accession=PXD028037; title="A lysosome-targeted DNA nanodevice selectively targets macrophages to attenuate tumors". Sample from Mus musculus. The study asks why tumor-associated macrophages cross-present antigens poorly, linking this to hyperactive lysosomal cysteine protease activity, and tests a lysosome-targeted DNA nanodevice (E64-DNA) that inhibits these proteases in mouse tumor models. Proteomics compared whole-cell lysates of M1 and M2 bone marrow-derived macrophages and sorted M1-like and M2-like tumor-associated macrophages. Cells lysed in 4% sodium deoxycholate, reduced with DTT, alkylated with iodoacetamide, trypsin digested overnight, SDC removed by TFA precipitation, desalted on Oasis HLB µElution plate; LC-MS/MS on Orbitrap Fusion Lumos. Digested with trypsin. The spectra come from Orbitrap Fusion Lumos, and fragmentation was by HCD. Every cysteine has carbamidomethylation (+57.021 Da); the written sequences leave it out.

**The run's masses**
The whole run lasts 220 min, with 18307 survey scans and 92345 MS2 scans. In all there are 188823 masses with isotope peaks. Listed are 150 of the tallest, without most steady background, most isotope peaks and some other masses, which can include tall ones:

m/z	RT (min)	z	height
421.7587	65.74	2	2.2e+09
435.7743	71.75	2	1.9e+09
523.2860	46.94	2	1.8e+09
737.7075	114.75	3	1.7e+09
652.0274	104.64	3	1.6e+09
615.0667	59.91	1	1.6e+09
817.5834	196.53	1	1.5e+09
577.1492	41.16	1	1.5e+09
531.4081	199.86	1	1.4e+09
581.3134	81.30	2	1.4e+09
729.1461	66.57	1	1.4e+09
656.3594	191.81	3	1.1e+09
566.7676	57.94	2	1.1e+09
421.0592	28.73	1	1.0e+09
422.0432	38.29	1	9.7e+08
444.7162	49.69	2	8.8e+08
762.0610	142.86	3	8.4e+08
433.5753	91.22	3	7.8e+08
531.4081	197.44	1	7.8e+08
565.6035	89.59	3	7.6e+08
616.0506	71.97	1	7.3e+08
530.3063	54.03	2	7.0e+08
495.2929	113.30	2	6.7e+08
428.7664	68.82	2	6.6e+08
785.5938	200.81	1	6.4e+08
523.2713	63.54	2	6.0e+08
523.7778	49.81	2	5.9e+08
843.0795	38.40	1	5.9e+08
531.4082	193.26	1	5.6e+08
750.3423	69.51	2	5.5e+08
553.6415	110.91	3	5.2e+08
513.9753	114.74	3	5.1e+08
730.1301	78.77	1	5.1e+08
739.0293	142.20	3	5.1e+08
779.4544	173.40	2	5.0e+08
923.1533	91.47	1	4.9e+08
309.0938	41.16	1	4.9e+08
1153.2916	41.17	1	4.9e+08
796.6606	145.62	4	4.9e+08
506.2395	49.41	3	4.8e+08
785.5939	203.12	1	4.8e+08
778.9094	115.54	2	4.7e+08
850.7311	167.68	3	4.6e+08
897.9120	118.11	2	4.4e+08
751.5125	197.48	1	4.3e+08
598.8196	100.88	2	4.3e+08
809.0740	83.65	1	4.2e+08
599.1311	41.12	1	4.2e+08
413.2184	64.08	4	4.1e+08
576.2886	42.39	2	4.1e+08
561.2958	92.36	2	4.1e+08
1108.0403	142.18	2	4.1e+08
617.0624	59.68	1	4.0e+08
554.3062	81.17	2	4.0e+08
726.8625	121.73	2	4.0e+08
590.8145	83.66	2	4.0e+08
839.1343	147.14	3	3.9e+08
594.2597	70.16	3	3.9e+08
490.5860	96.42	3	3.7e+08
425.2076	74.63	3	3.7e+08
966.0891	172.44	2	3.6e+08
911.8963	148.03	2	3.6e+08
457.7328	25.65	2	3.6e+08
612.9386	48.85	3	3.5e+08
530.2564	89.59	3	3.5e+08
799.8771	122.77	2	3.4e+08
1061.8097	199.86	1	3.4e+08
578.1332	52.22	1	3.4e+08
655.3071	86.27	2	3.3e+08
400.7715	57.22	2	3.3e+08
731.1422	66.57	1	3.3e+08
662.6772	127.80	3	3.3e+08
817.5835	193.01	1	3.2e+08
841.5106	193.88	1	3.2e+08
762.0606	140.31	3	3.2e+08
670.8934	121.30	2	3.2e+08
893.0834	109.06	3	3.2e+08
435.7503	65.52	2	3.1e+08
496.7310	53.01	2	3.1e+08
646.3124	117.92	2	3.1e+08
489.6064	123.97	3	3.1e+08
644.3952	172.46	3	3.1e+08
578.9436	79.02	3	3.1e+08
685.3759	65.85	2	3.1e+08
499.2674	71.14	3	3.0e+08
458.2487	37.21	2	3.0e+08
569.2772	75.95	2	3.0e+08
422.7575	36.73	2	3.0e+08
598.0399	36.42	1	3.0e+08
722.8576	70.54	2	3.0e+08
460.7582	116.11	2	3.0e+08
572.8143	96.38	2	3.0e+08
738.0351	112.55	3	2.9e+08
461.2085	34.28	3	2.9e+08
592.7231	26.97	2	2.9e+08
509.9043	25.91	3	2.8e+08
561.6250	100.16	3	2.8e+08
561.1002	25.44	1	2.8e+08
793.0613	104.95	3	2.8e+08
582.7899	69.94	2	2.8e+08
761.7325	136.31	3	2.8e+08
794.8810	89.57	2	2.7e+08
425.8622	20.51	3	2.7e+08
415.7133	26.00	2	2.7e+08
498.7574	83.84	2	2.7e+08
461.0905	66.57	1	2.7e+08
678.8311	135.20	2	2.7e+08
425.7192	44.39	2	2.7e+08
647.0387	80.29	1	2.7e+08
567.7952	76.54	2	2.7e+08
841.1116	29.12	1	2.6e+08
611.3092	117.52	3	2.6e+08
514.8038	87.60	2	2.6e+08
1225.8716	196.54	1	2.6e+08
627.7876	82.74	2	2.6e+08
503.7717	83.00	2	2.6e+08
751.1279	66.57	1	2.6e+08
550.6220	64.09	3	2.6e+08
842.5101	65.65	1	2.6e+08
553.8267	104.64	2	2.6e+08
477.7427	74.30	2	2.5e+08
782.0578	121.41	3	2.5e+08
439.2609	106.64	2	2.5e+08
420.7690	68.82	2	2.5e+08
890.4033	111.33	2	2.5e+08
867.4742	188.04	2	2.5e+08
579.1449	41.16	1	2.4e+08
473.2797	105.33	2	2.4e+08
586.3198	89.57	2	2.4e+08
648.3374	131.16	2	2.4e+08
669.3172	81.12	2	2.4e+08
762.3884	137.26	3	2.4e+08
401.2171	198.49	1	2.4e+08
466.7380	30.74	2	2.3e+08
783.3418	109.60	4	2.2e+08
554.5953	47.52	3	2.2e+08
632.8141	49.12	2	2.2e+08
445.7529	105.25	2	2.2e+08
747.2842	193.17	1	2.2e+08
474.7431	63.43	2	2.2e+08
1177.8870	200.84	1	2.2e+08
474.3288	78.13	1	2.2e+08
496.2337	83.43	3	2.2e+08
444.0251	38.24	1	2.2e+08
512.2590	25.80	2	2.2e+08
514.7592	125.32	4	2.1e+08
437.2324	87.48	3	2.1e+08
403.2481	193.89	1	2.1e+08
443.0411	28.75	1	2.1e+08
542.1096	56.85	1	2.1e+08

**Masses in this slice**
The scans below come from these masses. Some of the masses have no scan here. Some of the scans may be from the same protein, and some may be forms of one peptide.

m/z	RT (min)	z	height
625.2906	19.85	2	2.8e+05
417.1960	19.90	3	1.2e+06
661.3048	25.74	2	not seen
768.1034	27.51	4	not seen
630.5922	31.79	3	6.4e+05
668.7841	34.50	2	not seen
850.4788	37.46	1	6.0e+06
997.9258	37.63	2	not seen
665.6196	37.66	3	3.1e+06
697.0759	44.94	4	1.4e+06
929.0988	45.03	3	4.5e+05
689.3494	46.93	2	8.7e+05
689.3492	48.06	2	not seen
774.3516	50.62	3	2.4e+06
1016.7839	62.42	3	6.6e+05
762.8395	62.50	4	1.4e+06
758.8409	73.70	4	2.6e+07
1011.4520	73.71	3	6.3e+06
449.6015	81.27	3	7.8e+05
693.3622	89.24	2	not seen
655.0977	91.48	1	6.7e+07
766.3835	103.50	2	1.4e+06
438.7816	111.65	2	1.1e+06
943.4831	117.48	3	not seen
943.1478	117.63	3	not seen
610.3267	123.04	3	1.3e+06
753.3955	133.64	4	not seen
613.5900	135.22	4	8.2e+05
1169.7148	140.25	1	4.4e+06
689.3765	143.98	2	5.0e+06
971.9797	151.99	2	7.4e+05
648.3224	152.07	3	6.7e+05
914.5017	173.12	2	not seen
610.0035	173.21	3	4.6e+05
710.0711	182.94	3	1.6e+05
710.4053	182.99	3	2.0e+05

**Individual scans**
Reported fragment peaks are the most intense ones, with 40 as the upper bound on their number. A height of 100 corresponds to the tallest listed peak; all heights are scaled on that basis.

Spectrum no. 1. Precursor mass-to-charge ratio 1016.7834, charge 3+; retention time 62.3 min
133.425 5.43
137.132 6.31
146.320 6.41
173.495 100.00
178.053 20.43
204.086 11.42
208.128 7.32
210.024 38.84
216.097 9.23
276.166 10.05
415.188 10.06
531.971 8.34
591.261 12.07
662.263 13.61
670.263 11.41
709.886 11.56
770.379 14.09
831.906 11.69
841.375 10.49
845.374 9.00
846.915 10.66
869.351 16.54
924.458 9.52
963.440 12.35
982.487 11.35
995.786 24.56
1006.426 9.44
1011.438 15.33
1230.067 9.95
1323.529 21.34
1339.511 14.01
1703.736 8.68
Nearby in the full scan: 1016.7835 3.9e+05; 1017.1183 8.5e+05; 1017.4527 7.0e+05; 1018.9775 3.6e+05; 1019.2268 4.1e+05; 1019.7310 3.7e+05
Potential peptides:
1. SQEM(+15.99)VHLVNKEPSETPDQCMTADETR (confidence 0.55)
2. another sequence or form (confidence 0.45)
Peaks accounted for: 1323.529 -> y11+, 869.351 -> y15++, 662.263 -> y11++, 591.261 -> y5+, 841.375 -> b7+, 276.166 -> y2+, 216.097 -> b2+

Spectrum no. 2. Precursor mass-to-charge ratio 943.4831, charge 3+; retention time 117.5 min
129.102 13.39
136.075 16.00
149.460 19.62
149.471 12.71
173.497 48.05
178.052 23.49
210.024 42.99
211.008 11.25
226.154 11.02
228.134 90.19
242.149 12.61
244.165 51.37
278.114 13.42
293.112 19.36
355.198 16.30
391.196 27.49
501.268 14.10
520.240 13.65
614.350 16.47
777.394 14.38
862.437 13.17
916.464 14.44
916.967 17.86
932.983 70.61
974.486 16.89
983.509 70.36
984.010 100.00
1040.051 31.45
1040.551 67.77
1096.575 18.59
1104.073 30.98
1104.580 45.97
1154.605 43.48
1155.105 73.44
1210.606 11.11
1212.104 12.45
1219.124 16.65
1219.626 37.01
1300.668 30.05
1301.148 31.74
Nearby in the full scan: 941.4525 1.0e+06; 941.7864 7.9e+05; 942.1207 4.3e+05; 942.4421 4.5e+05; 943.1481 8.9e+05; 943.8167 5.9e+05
Potential peptides:
1. INYETQITPRPQPESVSCILQEPK with an M+1 precursor (confidence 0.90)
Peaks accounted for: 984.010 -> y17++ isotope, 228.134 -> b2+, 1155.105 -> y20++ isotope, 932.983 -> y16++, 983.509 -> y17++, 1040.551 -> y18++ isotope, 244.165 -> y2+, 1104.580 -> y19++ isotope, 1154.605 -> y20++, 1219.626 -> y21++ isotope, 1040.051 -> y18++, 1104.073 -> y19++, 1300.668 -> y22++, 391.196 -> b3+, 293.112 -> internal-YE, 974.486 -> y8+, 1219.124 -> y21++, 614.350 -> y5+, 355.198 -> y3-H2O+, 136.075 -> immonium Y, 501.268 -> y4+, 520.240 -> b4+, 278.114 -> internal-NY, 129.102 -> y1-H2O+, 862.437 -> b7+, 242.149 -> internal-QI, 1210.606 -> y21-NH3++, 226.154 -> y2-H2O+

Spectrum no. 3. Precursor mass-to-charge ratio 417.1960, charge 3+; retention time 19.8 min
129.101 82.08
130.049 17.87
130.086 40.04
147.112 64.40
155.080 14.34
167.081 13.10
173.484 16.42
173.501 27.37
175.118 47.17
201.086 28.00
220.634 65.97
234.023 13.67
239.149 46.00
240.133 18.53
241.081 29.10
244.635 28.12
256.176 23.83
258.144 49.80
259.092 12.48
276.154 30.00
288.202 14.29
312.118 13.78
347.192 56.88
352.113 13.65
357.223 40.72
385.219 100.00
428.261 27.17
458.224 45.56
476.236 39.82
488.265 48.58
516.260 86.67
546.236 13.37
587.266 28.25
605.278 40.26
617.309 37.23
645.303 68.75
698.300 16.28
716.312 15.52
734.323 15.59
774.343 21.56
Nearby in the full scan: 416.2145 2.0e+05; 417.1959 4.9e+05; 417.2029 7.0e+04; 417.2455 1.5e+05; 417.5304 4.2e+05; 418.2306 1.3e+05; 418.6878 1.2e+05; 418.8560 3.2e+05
Potential peptides:
1. VREMEEEAEK (confidence 0.99)
Peaks accounted for: 385.219 -> b3+, 516.260 -> b4+, 129.101 -> y1-H2O+, 645.303 -> b5+, 147.112 -> y1+, 347.192 -> y3+, 258.144 -> y2-H2O+, 488.265 -> a4+, 239.149 -> b2-NH3+, 458.224 -> y4-H2O+, 357.223 -> a3+, 605.278 -> y5+, 130.086 -> y1-NH3+, 476.236 -> y4+, 617.309 -> a5+, 276.154 -> y2+, 241.081 -> internal-EE-H2O, 587.266 -> y5-H2O+, 201.086 -> internal-EA, 256.176 -> b2+, 774.343 -> b6+, 734.323 -> y6+, 716.312 -> y6-H2O+, 546.236 -> internal-REME, 259.092 -> internal-EE

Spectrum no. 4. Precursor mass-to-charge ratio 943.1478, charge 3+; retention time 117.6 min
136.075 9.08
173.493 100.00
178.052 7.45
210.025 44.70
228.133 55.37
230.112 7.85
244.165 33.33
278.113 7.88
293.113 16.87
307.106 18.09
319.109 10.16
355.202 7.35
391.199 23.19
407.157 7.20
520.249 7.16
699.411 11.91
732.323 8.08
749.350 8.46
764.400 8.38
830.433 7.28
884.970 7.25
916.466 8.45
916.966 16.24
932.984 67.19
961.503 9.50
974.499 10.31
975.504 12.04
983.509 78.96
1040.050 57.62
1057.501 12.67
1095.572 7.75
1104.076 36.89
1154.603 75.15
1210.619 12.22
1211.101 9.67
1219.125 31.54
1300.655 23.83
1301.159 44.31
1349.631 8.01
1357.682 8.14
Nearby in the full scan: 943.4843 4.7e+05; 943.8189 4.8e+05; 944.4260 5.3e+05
Potential peptides:
1. INYETQITPRPQPESVSCILQEPK (confidence 0.90)
Peaks accounted for: 983.509 -> y17++, 1154.603 -> y20++, 932.984 -> y16++, 1040.050 -> y18++, 228.133 -> b2+, 1301.159 -> y22++ isotope, 1104.076 -> y19++, 244.165 -> y2+, 1219.125 -> y21++, 1300.655 -> y22++, 391.199 -> b3+, 293.113 -> internal-YE, 1210.619 -> y21-NH3++, 975.504 -> y8+ isotope, 974.499 -> y8+, 136.075 -> immonium Y, 749.350 -> b6+, 1357.682 -> y23++, 732.323 -> b6-NH3+, 278.113 -> internal-NY, 230.112 -> internal-TQ, 1095.572 -> y19-NH3++, 355.202 -> y3-H2O+, 407.157 -> internal-NYE

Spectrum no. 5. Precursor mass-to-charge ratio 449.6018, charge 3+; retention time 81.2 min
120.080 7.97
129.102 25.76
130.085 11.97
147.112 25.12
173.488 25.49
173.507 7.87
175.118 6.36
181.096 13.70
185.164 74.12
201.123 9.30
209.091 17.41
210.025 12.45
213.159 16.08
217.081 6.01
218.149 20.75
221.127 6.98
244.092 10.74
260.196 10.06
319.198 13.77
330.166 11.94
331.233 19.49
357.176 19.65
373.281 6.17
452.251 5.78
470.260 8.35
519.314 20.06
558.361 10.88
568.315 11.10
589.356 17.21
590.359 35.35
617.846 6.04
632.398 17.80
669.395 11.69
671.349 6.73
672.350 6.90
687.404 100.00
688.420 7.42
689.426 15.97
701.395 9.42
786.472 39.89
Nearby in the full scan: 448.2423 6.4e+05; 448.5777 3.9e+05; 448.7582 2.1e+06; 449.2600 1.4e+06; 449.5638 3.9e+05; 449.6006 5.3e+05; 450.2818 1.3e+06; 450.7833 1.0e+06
Potential peptides:
1. EKVSTAVLSITAK (confidence 0.90)
Peaks accounted for: 129.102 -> y1-H2O+, 147.112 -> y1+, 218.149 -> y2+, 519.314 -> y5+, 632.398 -> y6+, 319.198 -> y3+, 130.085 -> y1-NH3+, 201.123 -> y2-NH3+
Further peaks fit a co-eluting peptide: LVENILAK (2+, m/z 450.28): 213.159 -> b2+, 331.233 -> y3+, 558.361 -> y5+, 687.404 -> y6+, 786.472 -> y7+

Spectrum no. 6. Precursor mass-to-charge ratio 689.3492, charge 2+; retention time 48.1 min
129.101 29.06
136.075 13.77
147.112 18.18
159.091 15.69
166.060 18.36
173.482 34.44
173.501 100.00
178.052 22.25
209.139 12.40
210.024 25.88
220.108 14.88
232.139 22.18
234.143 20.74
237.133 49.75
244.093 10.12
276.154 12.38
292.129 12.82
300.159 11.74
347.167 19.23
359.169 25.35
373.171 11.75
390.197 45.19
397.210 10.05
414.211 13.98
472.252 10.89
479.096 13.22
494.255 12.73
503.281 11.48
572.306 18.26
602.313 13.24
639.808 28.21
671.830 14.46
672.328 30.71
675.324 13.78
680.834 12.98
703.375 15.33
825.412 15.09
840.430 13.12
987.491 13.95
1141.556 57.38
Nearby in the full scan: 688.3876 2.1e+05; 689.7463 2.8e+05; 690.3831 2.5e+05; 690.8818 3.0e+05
Potential peptides:
1. YAGVFHVEKN(+0.98)GR (confidence 0.95)
Peaks accounted for: 232.139 -> y2+, 347.167 -> y3+, 572.306 -> y10++, 703.375 -> y6+, 987.491 -> y8+, 675.324 -> b6+, 136.075 -> immonium Y, 840.430 -> y7+, 680.834 -> precursor-NH3++, 292.129 -> b3+, 494.255 -> y8++

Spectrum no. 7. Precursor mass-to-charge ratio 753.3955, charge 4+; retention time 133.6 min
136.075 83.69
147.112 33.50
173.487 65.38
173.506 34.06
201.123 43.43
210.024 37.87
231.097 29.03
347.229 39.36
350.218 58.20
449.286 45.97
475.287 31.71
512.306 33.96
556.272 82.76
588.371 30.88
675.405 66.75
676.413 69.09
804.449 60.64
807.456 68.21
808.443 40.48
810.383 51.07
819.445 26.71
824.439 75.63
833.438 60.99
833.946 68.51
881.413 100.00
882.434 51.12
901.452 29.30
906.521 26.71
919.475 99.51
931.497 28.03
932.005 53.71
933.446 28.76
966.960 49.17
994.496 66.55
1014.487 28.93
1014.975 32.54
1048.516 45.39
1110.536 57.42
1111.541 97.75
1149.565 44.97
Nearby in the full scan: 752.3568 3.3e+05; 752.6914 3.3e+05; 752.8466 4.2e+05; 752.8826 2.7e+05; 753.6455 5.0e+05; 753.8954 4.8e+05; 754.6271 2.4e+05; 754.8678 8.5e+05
Potential peptides:
1. LVHVLNMVTGTVHTYPVTEDESLQSLK (confidence 0.99)
Peaks accounted for: 919.475 -> y8+, 136.075 -> immonium Y, 824.439 -> b15-H2O++, 676.413 -> b6+, 833.946 -> b15++ isotope, 807.456 -> b7+, 675.405 -> y6+, 833.438 -> b15++, 804.449 -> y7+, 350.218 -> b3+, 932.005 -> b17++ isotope, 449.286 -> b4+, 1048.516 -> y9+, 1149.565 -> y10+, 201.123 -> internal-VT, 347.229 -> y3+, 147.112 -> y1+, 475.287 -> y4+, 588.371 -> y5+, 901.452 -> y8-H2O+, 231.097 -> internal-TE, 931.497 -> b17++, 906.521 -> b8+

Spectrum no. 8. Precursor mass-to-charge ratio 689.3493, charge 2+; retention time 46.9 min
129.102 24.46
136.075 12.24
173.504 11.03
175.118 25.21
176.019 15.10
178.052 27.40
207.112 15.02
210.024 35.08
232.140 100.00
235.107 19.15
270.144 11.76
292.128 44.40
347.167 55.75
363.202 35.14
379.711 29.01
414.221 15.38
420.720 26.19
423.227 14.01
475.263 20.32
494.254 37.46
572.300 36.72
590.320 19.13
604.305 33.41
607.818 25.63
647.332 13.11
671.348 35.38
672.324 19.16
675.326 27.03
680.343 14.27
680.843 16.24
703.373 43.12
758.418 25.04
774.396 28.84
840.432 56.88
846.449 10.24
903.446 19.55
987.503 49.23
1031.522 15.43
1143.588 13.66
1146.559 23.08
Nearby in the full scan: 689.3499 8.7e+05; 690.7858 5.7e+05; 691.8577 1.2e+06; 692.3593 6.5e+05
The same precursor as scan 6. Recurring here: that scan's b6+, y2+, y3+, y6+, y7+, y8+, y8++ and y10++.
Potential peptides:
1. YAGVFHVEKN(+0.98)GR (confidence 0.99)
Peaks accounted for: 232.140 -> y2+, 840.432 -> y7+, 347.167 -> y3+, 987.503 -> y8+, 292.128 -> b3+, 703.373 -> y6+, 494.254 -> y8++, 572.300 -> y10++, 604.305 -> y5+, 774.396 -> b7+, 675.326 -> b6+, 420.720 -> y7++, 607.818 -> y11++, 175.118 -> y1+, 1146.559 -> b10+, 475.263 -> y4+, 903.446 -> b8+, 235.107 -> b2+, 680.843 -> precursor-NH3++, 1031.522 -> b9+, 207.112 -> a2+, 680.343 -> precursor-H2O++, 1143.588 -> y10+, 647.332 -> a6+, 136.075 -> immonium Y

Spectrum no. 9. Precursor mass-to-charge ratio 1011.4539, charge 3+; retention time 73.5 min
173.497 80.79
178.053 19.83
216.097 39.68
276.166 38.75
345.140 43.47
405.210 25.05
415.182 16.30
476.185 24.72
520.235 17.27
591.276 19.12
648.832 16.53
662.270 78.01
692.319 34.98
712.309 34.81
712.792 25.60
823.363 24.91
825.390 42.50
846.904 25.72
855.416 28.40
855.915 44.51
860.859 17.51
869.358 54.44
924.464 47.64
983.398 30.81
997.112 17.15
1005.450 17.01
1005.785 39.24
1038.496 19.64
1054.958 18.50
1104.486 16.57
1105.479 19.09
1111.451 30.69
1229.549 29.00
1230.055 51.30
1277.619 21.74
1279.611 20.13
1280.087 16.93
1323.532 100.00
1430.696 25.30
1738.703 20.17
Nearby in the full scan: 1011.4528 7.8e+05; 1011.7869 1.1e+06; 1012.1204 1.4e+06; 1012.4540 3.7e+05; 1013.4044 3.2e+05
Potential peptides:
1. SQEMVHLVNKEPSETPDQCMTADETR (confidence 0.99)
Peaks accounted for: 1323.532 -> y11+, 662.270 -> y11++, 869.358 -> y15++, 1230.055 -> y21++ isotope, 924.464 -> b8+, 855.915 -> b15++ isotope, 345.140 -> b3+, 825.390 -> b7+, 216.097 -> b2+, 1005.785 -> precursor-NH3+++, 276.166 -> y2+, 692.319 -> y6+, 712.309 -> b6+, 983.398 -> y8+, 1111.451 -> y9+, 1229.549 -> y21++, 855.416 -> b15++, 846.904 -> b15-NH3++, 712.792 -> y12++, 405.210 -> y3+, 823.363 -> y7+, 476.185 -> b4+, 1277.619 -> b11-H2O+, 1038.496 -> b9+, 591.276 -> y5+, 1105.479 -> b19++, 1054.958 -> y18++, 860.859 -> y15-NH3++, 520.235 -> y4+, 1005.450 -> precursor-H2O+++, 1104.486 -> y19++, 415.182 -> internal-PSET

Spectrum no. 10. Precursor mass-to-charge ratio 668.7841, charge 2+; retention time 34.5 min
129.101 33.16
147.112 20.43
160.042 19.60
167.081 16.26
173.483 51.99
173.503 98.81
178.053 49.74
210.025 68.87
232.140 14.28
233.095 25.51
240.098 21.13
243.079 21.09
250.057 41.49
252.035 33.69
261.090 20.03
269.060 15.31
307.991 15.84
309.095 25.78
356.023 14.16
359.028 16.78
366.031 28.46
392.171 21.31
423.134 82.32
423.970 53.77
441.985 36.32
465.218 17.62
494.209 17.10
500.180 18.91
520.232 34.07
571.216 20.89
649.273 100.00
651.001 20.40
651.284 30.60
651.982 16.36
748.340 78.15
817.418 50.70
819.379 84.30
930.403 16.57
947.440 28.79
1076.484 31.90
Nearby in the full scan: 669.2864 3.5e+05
Potential peptides:
1. EMEQAVEQCGR (confidence 0.99)
Peaks accounted for: 649.273 -> y5+, 819.379 -> y7+, 748.340 -> y6+, 520.232 -> y4+, 1076.484 -> y9+, 947.440 -> y8+, 233.095 -> a2+, 392.171 -> y3+, 243.079 -> b2-H2O+, 571.216 -> b5-H2O+, 261.090 -> b2+, 500.180 -> b4-H2O+, 465.218 -> y8-H2O++, 930.403 -> y8-NH3+, 232.140 -> y2+

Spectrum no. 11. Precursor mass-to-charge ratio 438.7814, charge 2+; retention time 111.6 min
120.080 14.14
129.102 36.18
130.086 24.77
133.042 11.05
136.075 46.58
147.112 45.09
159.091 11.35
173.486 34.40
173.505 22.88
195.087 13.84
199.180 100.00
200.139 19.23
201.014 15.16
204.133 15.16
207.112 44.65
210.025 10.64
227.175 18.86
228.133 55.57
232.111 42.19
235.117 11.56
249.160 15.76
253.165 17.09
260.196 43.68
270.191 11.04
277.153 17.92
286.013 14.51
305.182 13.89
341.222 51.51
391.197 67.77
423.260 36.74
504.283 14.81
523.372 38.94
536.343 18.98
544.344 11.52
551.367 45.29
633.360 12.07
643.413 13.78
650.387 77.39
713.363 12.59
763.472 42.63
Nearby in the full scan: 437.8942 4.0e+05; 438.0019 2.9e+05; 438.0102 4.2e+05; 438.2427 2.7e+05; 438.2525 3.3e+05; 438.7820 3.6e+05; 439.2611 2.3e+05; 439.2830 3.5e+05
Potential peptides:
1. LLNLYIK (confidence 0.50)
2. LINIYLK (confidence 0.50)
Fragments explained for the leading candidate: 199.180 -> a2+, 650.387 -> y5+, 391.197 -> internal-NLY, 228.133 -> internal-LN, 341.222 -> b3+, 136.075 -> immonium Y, 147.112 -> y1+, 260.196 -> y2+, 763.472 -> y6+, 423.260 -> y3+, 129.102 -> y1-H2O+, 130.086 -> y1-NH3+, 200.139 -> internal-LN-CO, 536.343 -> y4+, 227.175 -> b2+, 277.153 -> internal-LY, 249.160 -> internal-LY-CO, 504.283 -> internal-LNLY, 633.360 -> y5-NH3+

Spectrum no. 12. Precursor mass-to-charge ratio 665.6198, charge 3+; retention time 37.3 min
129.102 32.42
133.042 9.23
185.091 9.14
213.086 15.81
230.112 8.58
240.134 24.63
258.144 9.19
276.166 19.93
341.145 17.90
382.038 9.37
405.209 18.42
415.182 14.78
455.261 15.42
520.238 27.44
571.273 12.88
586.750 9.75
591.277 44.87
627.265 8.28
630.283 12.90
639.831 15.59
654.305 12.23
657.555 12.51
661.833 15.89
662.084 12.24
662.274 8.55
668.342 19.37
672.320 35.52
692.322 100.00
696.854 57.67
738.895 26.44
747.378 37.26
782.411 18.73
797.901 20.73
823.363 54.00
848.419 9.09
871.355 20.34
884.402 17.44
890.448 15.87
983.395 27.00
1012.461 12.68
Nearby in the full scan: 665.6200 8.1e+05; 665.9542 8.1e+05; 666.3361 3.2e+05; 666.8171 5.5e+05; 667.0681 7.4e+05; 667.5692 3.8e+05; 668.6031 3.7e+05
Compared with scan 9, this peptide measures about 1037.50 Da lighter. Recurring here: that scan's y2+, y3+, y4+, y5+, y6+, y7+, y8+ and y11++.
Potential peptides:
1. KEPSETPDQCMTADETR (confidence 0.99)
Peaks accounted for: 692.322 -> y6+, 823.363 -> y7+, 591.277 -> y5+, 672.320 -> b6+, 520.238 -> y4+, 983.395 -> y8+, 240.134 -> b2-H2O+, 276.166 -> y2+, 405.209 -> y3+, 341.145 -> internal-PDQ, 884.402 -> b8+, 213.086 -> internal-PD, 415.182 -> internal-PSET, 571.273 -> b5+, 1012.461 -> b9+, 654.305 -> b6-H2O+, 586.750 -> b10++, 133.042 -> immonium C(cam), 258.144 -> b2+, 185.091 -> internal-PS, 662.274 -> y11++, 627.265 -> internal-PSETPD

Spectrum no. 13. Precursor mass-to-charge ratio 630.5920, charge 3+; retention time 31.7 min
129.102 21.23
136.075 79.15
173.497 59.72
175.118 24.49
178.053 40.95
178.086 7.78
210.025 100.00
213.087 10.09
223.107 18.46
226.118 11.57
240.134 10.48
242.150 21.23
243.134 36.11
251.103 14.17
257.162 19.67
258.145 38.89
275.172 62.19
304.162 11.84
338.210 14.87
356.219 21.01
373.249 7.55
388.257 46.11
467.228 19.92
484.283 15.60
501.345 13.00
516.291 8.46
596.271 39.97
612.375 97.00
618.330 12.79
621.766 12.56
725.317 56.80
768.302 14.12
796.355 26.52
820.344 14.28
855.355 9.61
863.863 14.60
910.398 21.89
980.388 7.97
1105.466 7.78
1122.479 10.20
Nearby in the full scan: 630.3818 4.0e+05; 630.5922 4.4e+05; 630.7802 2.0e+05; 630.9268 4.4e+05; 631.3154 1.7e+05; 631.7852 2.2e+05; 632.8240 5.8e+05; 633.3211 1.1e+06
Potential peptides:
1. YSNKDCPDNAEEYER (confidence 0.99)
Peaks accounted for: 136.075 -> immonium Y, 725.317 -> y5+, 596.271 -> y4+, 796.355 -> y6+, 175.118 -> y1+, 910.398 -> y7+, 467.228 -> y3+, 223.107 -> a2+, 863.863 -> y14++, 820.344 -> y13++, 251.103 -> b2+, 768.302 -> b6+, 304.162 -> y2+, 1122.479 -> y9+, 855.355 -> y14-NH3++, 980.388 -> b8+, 1105.466 -> y9-NH3+

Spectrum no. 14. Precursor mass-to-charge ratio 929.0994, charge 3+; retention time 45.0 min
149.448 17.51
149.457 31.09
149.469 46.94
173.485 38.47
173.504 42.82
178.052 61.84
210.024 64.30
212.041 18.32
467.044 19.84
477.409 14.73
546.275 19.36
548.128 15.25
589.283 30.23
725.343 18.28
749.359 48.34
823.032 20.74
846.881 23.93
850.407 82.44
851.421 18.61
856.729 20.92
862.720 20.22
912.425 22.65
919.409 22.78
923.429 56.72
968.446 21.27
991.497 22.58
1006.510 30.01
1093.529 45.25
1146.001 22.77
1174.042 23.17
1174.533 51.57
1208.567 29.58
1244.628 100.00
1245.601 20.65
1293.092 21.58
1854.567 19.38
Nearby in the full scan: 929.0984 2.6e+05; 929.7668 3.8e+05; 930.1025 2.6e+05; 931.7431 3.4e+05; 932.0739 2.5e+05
Potential peptides:
1. TVTHGSELAGHSSANQDSGVTTTSGPMR (confidence 0.90)
Peaks accounted for: 850.407 -> y8+, 923.429 -> precursor-NH3+++, 749.359 -> y7+, 1093.529 -> y11+, 589.283 -> b12++, 1006.510 -> y10+, 1208.567 -> y12+, 846.881 -> b17++, 1174.042 -> y24++, 1293.092 -> y26++, 968.446 -> b20++, 725.343 -> b15++

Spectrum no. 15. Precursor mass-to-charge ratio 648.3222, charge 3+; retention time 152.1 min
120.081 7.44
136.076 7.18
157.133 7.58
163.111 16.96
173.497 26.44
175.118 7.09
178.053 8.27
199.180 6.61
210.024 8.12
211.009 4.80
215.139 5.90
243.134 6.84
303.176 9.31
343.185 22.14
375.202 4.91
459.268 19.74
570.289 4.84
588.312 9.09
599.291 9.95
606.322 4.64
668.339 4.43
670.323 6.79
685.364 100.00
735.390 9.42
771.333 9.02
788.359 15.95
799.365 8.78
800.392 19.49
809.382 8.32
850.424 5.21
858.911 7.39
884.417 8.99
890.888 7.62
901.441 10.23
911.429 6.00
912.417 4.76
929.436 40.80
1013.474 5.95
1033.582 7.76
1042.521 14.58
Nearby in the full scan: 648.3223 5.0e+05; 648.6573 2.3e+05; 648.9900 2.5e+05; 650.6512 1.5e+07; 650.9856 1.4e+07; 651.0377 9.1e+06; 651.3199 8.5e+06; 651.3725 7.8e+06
Potential peptides:
1. WASSLENLLEDPEGVQR (confidence 0.99)
Peaks accounted for: 685.364 -> y6+, 929.436 -> y8+, 343.185 -> y6++, 459.268 -> y4+, 800.392 -> y7+, 788.359 -> b7+, 1042.521 -> y9+, 901.441 -> b8+, 303.176 -> y2+, 588.312 -> y5+, 771.333 -> b7-NH3+, 884.417 -> b8-NH3+, 175.118 -> y1+, 243.134 -> internal-LE, 911.429 -> y8-H2O+, 215.139 -> internal-LE-CO, 912.417 -> y8-NH3+, 668.339 -> y6-NH3+

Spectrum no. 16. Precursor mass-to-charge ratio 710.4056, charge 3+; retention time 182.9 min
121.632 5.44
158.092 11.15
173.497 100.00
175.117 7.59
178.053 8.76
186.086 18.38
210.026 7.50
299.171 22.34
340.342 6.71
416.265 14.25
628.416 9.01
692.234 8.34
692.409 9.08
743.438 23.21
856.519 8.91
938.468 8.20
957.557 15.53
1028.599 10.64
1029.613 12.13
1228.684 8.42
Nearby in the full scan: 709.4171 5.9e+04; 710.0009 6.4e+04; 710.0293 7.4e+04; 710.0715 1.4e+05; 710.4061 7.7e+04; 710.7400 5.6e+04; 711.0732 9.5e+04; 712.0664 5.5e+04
Potential peptides:
1. NAIATTTALATAATLDVLIQR with an M+1 precursor (confidence 0.90)
Peaks accounted for: 743.438 -> y6+, 299.171 -> b3+, 186.086 -> b2+, 957.557 -> y8+, 416.265 -> y3+, 158.092 -> a2+, 1028.599 -> y9+, 628.416 -> y5+, 856.519 -> y7+, 175.117 -> y1+

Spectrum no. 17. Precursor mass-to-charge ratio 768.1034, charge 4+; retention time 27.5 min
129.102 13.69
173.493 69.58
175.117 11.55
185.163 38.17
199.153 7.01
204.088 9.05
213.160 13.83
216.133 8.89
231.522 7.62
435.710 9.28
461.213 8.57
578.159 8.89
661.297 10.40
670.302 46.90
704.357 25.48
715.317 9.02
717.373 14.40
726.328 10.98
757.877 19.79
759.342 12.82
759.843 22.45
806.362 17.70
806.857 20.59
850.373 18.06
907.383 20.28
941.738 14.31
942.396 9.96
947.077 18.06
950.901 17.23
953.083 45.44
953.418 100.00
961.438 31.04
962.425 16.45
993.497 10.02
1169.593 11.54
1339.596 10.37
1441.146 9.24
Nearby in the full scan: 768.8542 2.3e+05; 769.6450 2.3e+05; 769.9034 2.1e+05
Potential peptides:
1. LVPRPGSGSSSGSSN(+0.98)SGSQPGSHPGSQSGSGER (confidence 0.45)
2. LVPRPGSGSSSGSSNSGSQ(+0.98)PGSHPGSQSGSGER (confidence 0.15)
3. another sequence or form (confidence 0.40)
Fragments explained for the leading candidate: 953.418 -> y31+++ isotope, 670.302 -> y14++, 953.083 -> y31+++, 185.163 -> a2+, 961.438 -> y10+, 806.857 -> y17++ isotope, 907.383 -> y19++, 806.362 -> y17++, 950.901 -> y20++, 213.160 -> b2+, 175.117 -> y1+, 1169.593 -> b13+, 661.297 -> y14-H2O++, 1339.596 -> y14+, 942.396 -> y20-NH3++

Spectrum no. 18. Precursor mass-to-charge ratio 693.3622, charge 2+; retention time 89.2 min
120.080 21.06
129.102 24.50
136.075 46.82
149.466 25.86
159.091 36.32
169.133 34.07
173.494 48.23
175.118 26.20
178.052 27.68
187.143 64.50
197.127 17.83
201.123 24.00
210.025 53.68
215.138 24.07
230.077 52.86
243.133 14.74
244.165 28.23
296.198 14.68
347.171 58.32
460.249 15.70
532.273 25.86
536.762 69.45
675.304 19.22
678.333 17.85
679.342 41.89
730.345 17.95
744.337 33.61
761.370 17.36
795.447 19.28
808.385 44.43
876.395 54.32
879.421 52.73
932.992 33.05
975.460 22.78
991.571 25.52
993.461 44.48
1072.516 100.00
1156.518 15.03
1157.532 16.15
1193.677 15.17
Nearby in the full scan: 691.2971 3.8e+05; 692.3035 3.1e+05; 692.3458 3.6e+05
Potential peptides:
1. ISIPVDATESEPK (confidence 0.99)
Peaks accounted for: 1072.516 -> y10+, 536.762 -> y10++, 876.395 -> y8+, 744.337 -> y7-NH3+, 244.165 -> y2+, 129.102 -> y1-H2O+, 201.123 -> b2+, 975.460 -> y9+, 761.370 -> y7+, 296.198 -> b3-H2O+

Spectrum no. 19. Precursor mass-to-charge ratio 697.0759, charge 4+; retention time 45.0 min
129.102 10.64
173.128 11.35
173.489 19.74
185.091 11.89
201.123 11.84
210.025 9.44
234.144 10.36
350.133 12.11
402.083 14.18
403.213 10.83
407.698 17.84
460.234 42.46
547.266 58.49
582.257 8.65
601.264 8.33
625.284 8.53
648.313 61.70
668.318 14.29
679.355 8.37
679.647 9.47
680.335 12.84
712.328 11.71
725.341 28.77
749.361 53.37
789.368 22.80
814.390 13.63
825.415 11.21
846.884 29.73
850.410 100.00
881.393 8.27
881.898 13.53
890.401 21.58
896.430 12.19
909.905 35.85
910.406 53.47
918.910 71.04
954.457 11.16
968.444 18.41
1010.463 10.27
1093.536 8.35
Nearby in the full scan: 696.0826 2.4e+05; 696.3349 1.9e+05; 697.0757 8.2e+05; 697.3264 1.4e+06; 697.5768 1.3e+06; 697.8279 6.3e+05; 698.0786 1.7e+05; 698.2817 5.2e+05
The same neutral mass as scan 14, in a different charge state and at about the same time. Shared peaks include that scan's b15++, b17++, b20++, y7+, y8+ and y11+.
Potential peptides:
1. TVTHGSELAGHSSANQDSGVTTTSGPMR (confidence 0.99)
Peaks accounted for: 850.410 -> y8+, 918.910 -> b19++, 648.313 -> y6+, 547.266 -> y5+, 910.406 -> b19-H2O++ isotope, 749.361 -> y7+, 460.234 -> y4+, 909.905 -> b19-H2O++, 846.884 -> b17++, 725.341 -> b15++, 789.368 -> b16++, 890.401 -> b18++, 968.444 -> b20++, 668.318 -> b14++, 881.898 -> b18-H2O++ isotope, 201.123 -> b2+, 712.328 -> b7+, 173.128 -> a2+, 825.415 -> b8+, 403.213 -> y3+, 1010.463 -> b21-NH3++, 679.647 -> b21+++, 1093.536 -> y11+, 881.393 -> b18-H2O++

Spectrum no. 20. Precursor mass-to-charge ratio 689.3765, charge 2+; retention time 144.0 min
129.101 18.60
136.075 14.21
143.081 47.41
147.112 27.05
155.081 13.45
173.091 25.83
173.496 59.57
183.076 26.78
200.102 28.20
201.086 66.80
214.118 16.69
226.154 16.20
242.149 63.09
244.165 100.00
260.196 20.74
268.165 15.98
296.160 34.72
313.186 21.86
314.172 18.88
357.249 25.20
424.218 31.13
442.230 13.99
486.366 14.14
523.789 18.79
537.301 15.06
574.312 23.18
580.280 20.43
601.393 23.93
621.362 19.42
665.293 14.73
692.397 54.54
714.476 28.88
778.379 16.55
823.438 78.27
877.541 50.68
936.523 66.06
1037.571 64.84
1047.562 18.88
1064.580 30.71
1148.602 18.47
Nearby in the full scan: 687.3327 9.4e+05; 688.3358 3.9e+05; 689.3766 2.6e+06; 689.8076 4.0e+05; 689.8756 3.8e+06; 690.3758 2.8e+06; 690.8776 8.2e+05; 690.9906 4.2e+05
Potential peptides:
1. EALQLMATYLPK (confidence 0.99)
Peaks accounted for: 244.165 -> y2+, 823.438 -> y7+, 201.086 -> b2+, 936.523 -> y8+, 242.149 -> internal-LQ, 692.397 -> y6+, 296.160 -> b3-H2O+, 424.218 -> b4-H2O+, 1064.580 -> y9+, 147.112 -> y1+, 183.076 -> b2-H2O+, 173.091 -> a2+, 357.249 -> y3+, 313.186 -> internal-ALQ, 621.362 -> y5+, 314.172 -> b3+, 1047.562 -> y9-NH3+, 523.789 -> y9-H2O++, 129.101 -> y1-H2O+, 226.154 -> y2-H2O+, 537.301 -> b5-H2O+, 136.075 -> immonium Y, 442.230 -> b4+
Further peaks fit a co-eluting peptide: AAAQCYIDLIIK (2+, m/z 689.87): 143.081 -> b2+, 214.118 -> b3+, 260.196 -> y2+, 486.366 -> y4+, 601.393 -> y5+, 714.476 -> y6+, 877.541 -> y7+, 1037.571 -> y8+

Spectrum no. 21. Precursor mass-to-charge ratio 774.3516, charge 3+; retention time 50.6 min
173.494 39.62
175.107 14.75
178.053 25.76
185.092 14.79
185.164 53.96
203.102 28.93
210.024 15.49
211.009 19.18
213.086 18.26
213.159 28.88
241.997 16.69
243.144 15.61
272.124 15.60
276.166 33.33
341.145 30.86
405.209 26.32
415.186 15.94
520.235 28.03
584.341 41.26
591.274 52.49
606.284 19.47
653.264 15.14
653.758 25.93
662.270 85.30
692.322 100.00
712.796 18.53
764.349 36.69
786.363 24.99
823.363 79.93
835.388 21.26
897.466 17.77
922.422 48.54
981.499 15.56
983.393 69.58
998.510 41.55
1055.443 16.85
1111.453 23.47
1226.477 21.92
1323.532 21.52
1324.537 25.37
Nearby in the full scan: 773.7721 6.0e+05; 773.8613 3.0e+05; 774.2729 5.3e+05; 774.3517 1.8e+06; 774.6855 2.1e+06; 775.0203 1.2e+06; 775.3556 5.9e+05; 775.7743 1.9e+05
Relative to scan 12, this peptide measures about 326.20 Da heavier. The peaks in common include scan 12's y2+, y3+, y4+, y5+, y6+, y7+, y8+ and y11++. Moved by the same mass: scan 12's b2+ to 584.341 (b5+ here), b5+ to 897.466 (b8+ here), b6+ to 998.510 (b9+ here).
Potential peptides:
1. LVNKEPSETPDQCMTADETR (confidence 0.99)
Peaks accounted for: 692.322 -> y6+, 662.270 -> y11++, 823.363 -> y7+, 983.393 -> y8+, 185.164 -> a2+, 591.274 -> y5+, 998.510 -> b9+, 584.341 -> b5+, 276.166 -> y2+, 341.145 -> internal-PDQ, 213.159 -> b2+, 520.235 -> y4+, 405.209 -> y3+, 653.758 -> y11-NH3++, 1324.537 -> y11+ isotope, 1111.453 -> y9+, 1226.477 -> y10+, 1323.532 -> y11+, 712.796 -> y12++, 213.086 -> internal-PD, 897.466 -> b8+, 415.186 -> internal-PSET, 243.144 -> internal-NK, 981.499 -> b9-NH3+, 653.264 -> y11-H2O++, 185.092 -> internal-PS

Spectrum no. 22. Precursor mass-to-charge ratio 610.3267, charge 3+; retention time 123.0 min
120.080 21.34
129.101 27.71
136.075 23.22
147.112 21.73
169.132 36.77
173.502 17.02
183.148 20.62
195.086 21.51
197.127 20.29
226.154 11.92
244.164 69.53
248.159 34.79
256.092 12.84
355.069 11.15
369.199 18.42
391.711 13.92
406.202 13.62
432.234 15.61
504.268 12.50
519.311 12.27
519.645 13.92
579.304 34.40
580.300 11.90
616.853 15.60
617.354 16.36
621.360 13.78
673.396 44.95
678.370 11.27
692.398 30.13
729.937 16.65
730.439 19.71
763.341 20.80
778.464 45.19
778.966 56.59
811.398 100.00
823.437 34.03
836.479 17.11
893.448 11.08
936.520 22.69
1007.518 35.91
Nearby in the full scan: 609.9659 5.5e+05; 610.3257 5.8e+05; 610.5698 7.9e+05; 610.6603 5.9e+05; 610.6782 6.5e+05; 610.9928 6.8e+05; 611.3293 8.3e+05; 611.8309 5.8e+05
Relative to scan 20, this peptide measures about 451.22 Da heavier. Shared peaks include that scan's y1+, y2+, y5+, y6+, y7+ and y8+. Shifted by that mass: scan 20's b4+ to 893.448 (b8+ here).
Potential peptides:
1. GHEKEALQLMATYLPK (confidence 0.90)
Peaks accounted for: 244.164 -> y2+, 823.437 -> y7+, 692.398 -> y6+, 129.101 -> y1-H2O+, 136.075 -> immonium Y, 936.520 -> y8+, 147.112 -> y1+, 195.086 -> b2+, 621.360 -> y5+, 226.154 -> y2-H2O+, 893.448 -> b8+

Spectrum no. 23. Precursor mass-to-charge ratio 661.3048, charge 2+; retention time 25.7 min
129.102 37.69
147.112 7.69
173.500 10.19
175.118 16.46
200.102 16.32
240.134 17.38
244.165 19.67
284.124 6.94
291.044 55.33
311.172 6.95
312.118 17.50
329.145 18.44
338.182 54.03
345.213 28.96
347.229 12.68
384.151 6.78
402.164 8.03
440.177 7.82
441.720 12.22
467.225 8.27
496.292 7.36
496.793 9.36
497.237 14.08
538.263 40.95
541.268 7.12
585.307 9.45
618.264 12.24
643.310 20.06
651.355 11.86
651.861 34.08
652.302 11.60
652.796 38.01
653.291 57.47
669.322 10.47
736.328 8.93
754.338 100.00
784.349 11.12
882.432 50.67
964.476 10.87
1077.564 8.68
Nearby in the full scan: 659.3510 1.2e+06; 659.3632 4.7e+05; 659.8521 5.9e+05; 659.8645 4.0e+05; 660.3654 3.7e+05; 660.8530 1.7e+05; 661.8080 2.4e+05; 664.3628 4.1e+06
Potential peptides:
1. (-17.03)-QEAQKTDAEYR (confidence 0.99)
Peaks accounted for: 754.338 -> y6+, 653.291 -> y5+, 338.182 -> y2+, 882.432 -> y7+, 538.263 -> y4+, 652.796 -> precursor-NH3++, 329.145 -> internal-EAQ, 312.118 -> b3+, 175.118 -> y1+, 200.102 -> internal-AQ, 497.237 -> y8-NH3++, 441.720 -> y7++, 652.302 -> precursor-H2O++, 784.349 -> b7+, 669.322 -> b6+, 736.328 -> y6-H2O+, 467.225 -> y3+, 440.177 -> b4+, 541.268 -> y9++, 284.124 -> a3+

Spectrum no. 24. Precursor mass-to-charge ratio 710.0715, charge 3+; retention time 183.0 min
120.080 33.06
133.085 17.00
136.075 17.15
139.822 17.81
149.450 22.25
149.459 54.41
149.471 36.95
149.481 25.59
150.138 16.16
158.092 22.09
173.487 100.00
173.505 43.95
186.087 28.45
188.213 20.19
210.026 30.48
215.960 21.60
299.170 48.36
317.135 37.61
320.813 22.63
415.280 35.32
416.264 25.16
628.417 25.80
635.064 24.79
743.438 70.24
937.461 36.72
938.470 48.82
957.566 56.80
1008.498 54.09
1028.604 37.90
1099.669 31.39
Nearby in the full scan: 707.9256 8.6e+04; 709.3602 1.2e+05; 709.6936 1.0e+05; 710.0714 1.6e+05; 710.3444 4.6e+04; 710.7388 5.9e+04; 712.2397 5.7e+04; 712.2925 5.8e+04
Potential peptides:
1. NAIATTTALATAATLDVLIQR (confidence 0.90)
Peaks accounted for: 743.438 -> y6+, 957.566 -> y8+, 299.170 -> b3+, 1028.604 -> y9+, 186.087 -> b2+, 628.417 -> y5+, 416.264 -> y3+, 158.092 -> a2+

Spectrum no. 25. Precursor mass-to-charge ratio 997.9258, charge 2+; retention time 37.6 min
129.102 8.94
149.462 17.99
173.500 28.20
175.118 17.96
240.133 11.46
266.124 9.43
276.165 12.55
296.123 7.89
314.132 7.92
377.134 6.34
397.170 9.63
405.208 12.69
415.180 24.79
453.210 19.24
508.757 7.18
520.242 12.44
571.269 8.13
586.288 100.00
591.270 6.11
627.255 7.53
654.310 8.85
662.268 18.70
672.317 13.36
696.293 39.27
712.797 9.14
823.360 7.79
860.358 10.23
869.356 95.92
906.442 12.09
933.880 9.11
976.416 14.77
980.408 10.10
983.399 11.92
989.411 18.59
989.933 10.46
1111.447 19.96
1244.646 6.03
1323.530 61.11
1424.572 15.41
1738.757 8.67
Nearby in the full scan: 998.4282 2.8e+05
Same neutral mass as scan 12, at another charge and at about the same time. Shared peaks include that scan's b6+, y2+, y3+, y4+, y5+, y7+, y8+ and y11++.
Potential peptides:
1. KEPSETPDQCMTADETR (confidence 0.99)
Peaks accounted for: 869.356 -> y15++, 1323.530 -> y11+, 415.180 -> internal-PSET, 1111.447 -> y9+, 662.268 -> y11++, 989.411 -> precursor-NH3++, 175.118 -> y1+, 1424.572 -> y12+, 672.317 -> b6+, 405.208 -> y3+, 276.165 -> y2+, 520.242 -> y4+, 983.399 -> y8+, 240.133 -> b2-H2O+, 860.358 -> b15++, 712.797 -> y12++, 933.880 -> y16++, 654.310 -> b6-H2O+, 571.269 -> b5+, 314.132 -> internal-EPS, 296.123 -> internal-EPS-H2O, 823.360 -> y7+, 591.270 -> y5+

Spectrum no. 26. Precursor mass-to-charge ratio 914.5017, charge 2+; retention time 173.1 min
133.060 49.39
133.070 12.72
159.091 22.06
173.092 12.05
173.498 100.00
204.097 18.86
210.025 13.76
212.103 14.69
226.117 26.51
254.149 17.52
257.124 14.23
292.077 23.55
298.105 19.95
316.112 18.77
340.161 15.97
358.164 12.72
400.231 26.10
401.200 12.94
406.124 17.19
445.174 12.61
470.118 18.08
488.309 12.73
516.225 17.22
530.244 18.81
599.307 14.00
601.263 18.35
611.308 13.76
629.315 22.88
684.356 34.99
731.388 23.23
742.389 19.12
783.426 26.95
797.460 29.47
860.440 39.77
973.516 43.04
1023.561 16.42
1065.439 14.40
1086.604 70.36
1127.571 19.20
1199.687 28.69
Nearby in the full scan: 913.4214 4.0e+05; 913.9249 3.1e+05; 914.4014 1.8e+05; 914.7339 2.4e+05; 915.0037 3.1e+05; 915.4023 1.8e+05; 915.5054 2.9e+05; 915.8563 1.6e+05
Potential peptides:
1. VTAEDLILIENELDIK (confidence 0.99)
Peaks accounted for: 1086.604 -> y9+, 973.516 -> y8+, 860.440 -> y7+, 1199.687 -> y10+, 731.388 -> y6+, 629.315 -> b6+, 298.105 -> internal-AED-H2O, 742.389 -> b7+, 316.112 -> internal-AED, 254.149 -> b3-H2O+, 516.225 -> b5+, 611.308 -> b6-H2O+, 401.200 -> b4+, 488.309 -> y4+

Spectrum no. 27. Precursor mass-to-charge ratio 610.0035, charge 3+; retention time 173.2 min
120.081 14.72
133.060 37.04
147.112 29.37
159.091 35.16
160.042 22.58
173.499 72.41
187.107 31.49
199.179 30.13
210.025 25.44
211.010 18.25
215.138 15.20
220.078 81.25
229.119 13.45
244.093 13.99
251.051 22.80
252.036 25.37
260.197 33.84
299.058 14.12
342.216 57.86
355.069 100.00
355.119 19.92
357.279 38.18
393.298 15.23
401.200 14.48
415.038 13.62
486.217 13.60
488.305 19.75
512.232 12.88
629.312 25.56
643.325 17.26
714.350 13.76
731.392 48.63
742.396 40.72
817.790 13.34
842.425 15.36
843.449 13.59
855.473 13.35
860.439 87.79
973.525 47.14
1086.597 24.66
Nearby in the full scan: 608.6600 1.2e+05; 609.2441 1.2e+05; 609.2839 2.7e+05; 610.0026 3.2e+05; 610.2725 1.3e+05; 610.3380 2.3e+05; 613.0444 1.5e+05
Same neutral mass as scan 26, at another charge and at about the same time. Shared peaks include scan 26's b4+, b6+, b7+, y4+, y6+, y7+, y8+ and y9+.
Potential peptides:
1. VTAEDLILIENELDIK (confidence 0.99)
Peaks accounted for: 860.439 -> y7+, 731.392 -> y6+, 973.525 -> y8+, 742.396 -> b7+, 260.197 -> y2+, 147.112 -> y1+, 629.312 -> b6+, 1086.597 -> y9+, 488.305 -> y4+, 842.425 -> y7-H2O+, 401.200 -> b4+, 486.217 -> internal-IENE, 855.473 -> b8+

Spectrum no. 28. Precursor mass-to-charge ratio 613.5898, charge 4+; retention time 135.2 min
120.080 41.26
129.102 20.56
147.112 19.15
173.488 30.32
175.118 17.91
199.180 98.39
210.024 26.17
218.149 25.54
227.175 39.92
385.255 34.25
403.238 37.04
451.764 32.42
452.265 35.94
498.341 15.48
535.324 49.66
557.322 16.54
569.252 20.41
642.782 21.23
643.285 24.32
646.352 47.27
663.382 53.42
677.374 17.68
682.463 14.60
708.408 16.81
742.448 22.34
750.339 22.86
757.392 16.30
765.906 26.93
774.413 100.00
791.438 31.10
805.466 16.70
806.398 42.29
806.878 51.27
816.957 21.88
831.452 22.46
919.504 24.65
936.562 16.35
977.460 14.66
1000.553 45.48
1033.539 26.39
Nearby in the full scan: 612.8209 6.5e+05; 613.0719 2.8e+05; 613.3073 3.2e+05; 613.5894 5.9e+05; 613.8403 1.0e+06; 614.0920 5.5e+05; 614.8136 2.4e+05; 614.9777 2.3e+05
Potential peptides:
1. IANHLQELNKELSGIQQGFLAK (confidence 0.90)
Peaks accounted for: 774.413 -> b14++, 663.382 -> y6+, 535.324 -> y5+, 646.352 -> y6-NH3+, 120.080 -> immonium F, 791.438 -> y7+, 765.906 -> b14-NH3++, 1033.539 -> b9+, 218.149 -> y2+, 919.504 -> b8+, 129.102 -> y1-H2O+, 147.112 -> y1+, 677.374 -> b6+

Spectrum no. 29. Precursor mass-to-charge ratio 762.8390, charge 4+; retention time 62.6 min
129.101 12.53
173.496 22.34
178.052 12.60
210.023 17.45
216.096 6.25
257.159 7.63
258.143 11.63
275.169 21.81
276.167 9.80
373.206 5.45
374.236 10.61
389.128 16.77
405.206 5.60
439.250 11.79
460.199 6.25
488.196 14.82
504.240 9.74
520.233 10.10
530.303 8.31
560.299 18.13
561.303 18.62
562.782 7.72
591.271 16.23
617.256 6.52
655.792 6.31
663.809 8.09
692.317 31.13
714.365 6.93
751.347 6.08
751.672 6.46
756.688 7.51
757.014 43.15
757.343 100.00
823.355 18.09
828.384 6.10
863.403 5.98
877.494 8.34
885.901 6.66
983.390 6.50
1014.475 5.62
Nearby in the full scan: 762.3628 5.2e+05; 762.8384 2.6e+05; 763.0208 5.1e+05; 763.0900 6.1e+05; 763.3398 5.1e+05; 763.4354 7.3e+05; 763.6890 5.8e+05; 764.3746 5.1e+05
Against scan 9, this peptide measures about 15.99 Da heavier. Recurring here: scan 9's b2+, y2+, y3+, y4+, y5+, y6+, y7+ and y8+. Moved by the same mass, divided by the ion's charge: scan 9's b15++ to 863.403.
Potential peptides:
1. SQEM(+15.99)VHLVNKEPSETPDQCMTADETR (confidence 0.90)
Peaks accounted for: 692.317 -> y6+, 823.355 -> y7+, 591.271 -> y5+, 520.233 -> y4+, 276.167 -> y2+, 983.390 -> y8+, 216.096 -> b2+, 863.403 -> b15++, 405.206 -> y3+

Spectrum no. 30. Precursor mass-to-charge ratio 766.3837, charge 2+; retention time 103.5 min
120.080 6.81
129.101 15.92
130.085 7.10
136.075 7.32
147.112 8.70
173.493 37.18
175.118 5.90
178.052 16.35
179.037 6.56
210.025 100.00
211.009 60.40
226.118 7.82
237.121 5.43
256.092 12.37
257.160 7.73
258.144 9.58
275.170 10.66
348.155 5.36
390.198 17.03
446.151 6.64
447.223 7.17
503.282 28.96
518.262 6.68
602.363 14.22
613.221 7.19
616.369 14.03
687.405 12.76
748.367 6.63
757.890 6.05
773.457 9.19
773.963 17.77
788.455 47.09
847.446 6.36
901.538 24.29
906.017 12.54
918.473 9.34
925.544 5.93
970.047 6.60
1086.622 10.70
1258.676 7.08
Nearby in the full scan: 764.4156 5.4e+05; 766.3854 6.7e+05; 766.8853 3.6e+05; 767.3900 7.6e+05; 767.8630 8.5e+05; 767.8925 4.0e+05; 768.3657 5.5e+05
Potential peptides:
1. GSEGDGQITAILDQK (confidence 0.99)
Peaks accounted for: 788.455 -> y7+, 503.282 -> y4+, 901.538 -> y8+, 390.198 -> y3+, 129.101 -> y1-H2O+, 616.369 -> y5+, 687.405 -> y6+, 256.092 -> b3-H2O+, 1086.622 -> y10+, 275.170 -> y2+, 258.144 -> y2-NH3+, 147.112 -> y1+, 257.160 -> y2-H2O+, 613.221 -> b7-H2O+, 130.085 -> y1-NH3+, 1258.676 -> y12+, 446.151 -> b5+

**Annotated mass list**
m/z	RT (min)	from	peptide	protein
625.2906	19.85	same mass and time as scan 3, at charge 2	VREMEEEAEK	Pabpn1
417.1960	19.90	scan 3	VREMEEEAEK	Pabpn1
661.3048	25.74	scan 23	(-17.03)-QEAQKTDAEYR	Cyfip1
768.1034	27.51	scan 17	LVPRPGSGSSSGSSN(+0.98)SGSQPGSHPGSQSGSGER (only a guess)	Map4k4, if the peptide is right
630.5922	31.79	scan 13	YSNKDCPDNAEEYER	Cyfip1
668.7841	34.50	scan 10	EMEQAVEQCGR	Ikbkb
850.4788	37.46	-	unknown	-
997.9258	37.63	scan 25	KEPSETPDQCMTADETR	Cd44
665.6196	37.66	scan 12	KEPSETPDQCMTADETR	Cd44
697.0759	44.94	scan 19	TVTHGSELAGHSSANQDSGVTTTSGPMR	Cd44
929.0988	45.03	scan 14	TVTHGSELAGHSSANQDSGVTTTSGPMR	Cd44
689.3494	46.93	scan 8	YAGVFHVEKN(+0.98)GR	Cd44
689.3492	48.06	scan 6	YAGVFHVEKN(+0.98)GR	Cd44
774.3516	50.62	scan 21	LVNKEPSETPDQCMTADETR	Cd44
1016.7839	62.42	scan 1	SQEM(+15.99)VHLVNKEPSETPDQCMTADETR (uncertain)	Cd44, if the peptide is right
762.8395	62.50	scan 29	SQEM(+15.99)VHLVNKEPSETPDQCMTADETR	Cd44
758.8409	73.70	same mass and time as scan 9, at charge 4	SQEMVHLVNKEPSETPDQCMTADETR	Cd44
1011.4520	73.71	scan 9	SQEMVHLVNKEPSETPDQCMTADETR	Cd44
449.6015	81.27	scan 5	EKVSTAVLSITAK	Psmd1
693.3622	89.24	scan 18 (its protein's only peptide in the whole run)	ISIPVDATESEPK	Arb2a (rests on one peptide)
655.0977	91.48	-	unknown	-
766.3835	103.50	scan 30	GSEGDGQITAILDQK	Rufy3 (or a close relative)
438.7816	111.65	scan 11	LLNLYIK (I or L uncertain)	Clasp2 (or a close relative)
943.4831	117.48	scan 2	INYETQITPRPQPESVSCILQEPK with an M+1 precursor	a variant or close relative of Ikbkb
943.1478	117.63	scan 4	INYETQITPRPQPESVSCILQEPK	a variant or close relative of Ikbkb
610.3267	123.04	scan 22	GHEKEALQLMATYLPK	Psmd1
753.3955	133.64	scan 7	LVHVLNMVTGTVHTYPVTEDESLQSLK	Ikbkb
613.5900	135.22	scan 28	IANHLQELNKELSGIQQGFLAK	Bag1
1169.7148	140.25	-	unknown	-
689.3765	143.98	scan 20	EALQLMATYLPK	Psmd1
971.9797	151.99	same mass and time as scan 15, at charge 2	WASSLENLLEDPEGVQR	Rgs10
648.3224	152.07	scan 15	WASSLENLLEDPEGVQR	Rgs10
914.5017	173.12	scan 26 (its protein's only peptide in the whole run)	VTAEDLILIENELDIK	Mrpl21 (rests on one peptide)
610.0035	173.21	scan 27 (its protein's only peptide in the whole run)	VTAEDLILIENELDIK	Mrpl21 (rests on one peptide)
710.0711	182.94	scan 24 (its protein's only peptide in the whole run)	NAIATTTALATAATLDVLIQR	Hdac10 (rests on one peptide)
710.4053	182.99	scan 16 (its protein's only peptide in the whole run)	NAIATTTALATAATLDVLIQR with an M+1 precursor	Hdac10 (rests on one peptide)

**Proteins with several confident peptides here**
- Scans 2, 4, 7 and 10: 3 peptides of Inhibitor of nuclear factor kappa-B kinase subunit beta (Ikbkb, O88351) or of its close relatives.
- Scans 5, 20 and 22: 3 peptides of 26S proteasome non-ATPase regulatory subunit 1 (Psmd1, Q3TXS7). These scans cover residues 414-429 and 826-838 of its 953 residues.
- Scans 6, 8, 9, 12, 14, 19, 21, 25 and 29: 5 peptides of CD44 antigen (Cd44, P15379). These scans cover residues 32-43, 652-679 and 742-767 of its 778 residues. Scan 1 may belong here too.
- Scans 13 and 23: 2 peptides of Cytoplasmic FMR1-interacting protein 1 (Cyfip1, Q7TMB8). These scans cover residues 378-388 and 423-437 of its 1253 residues.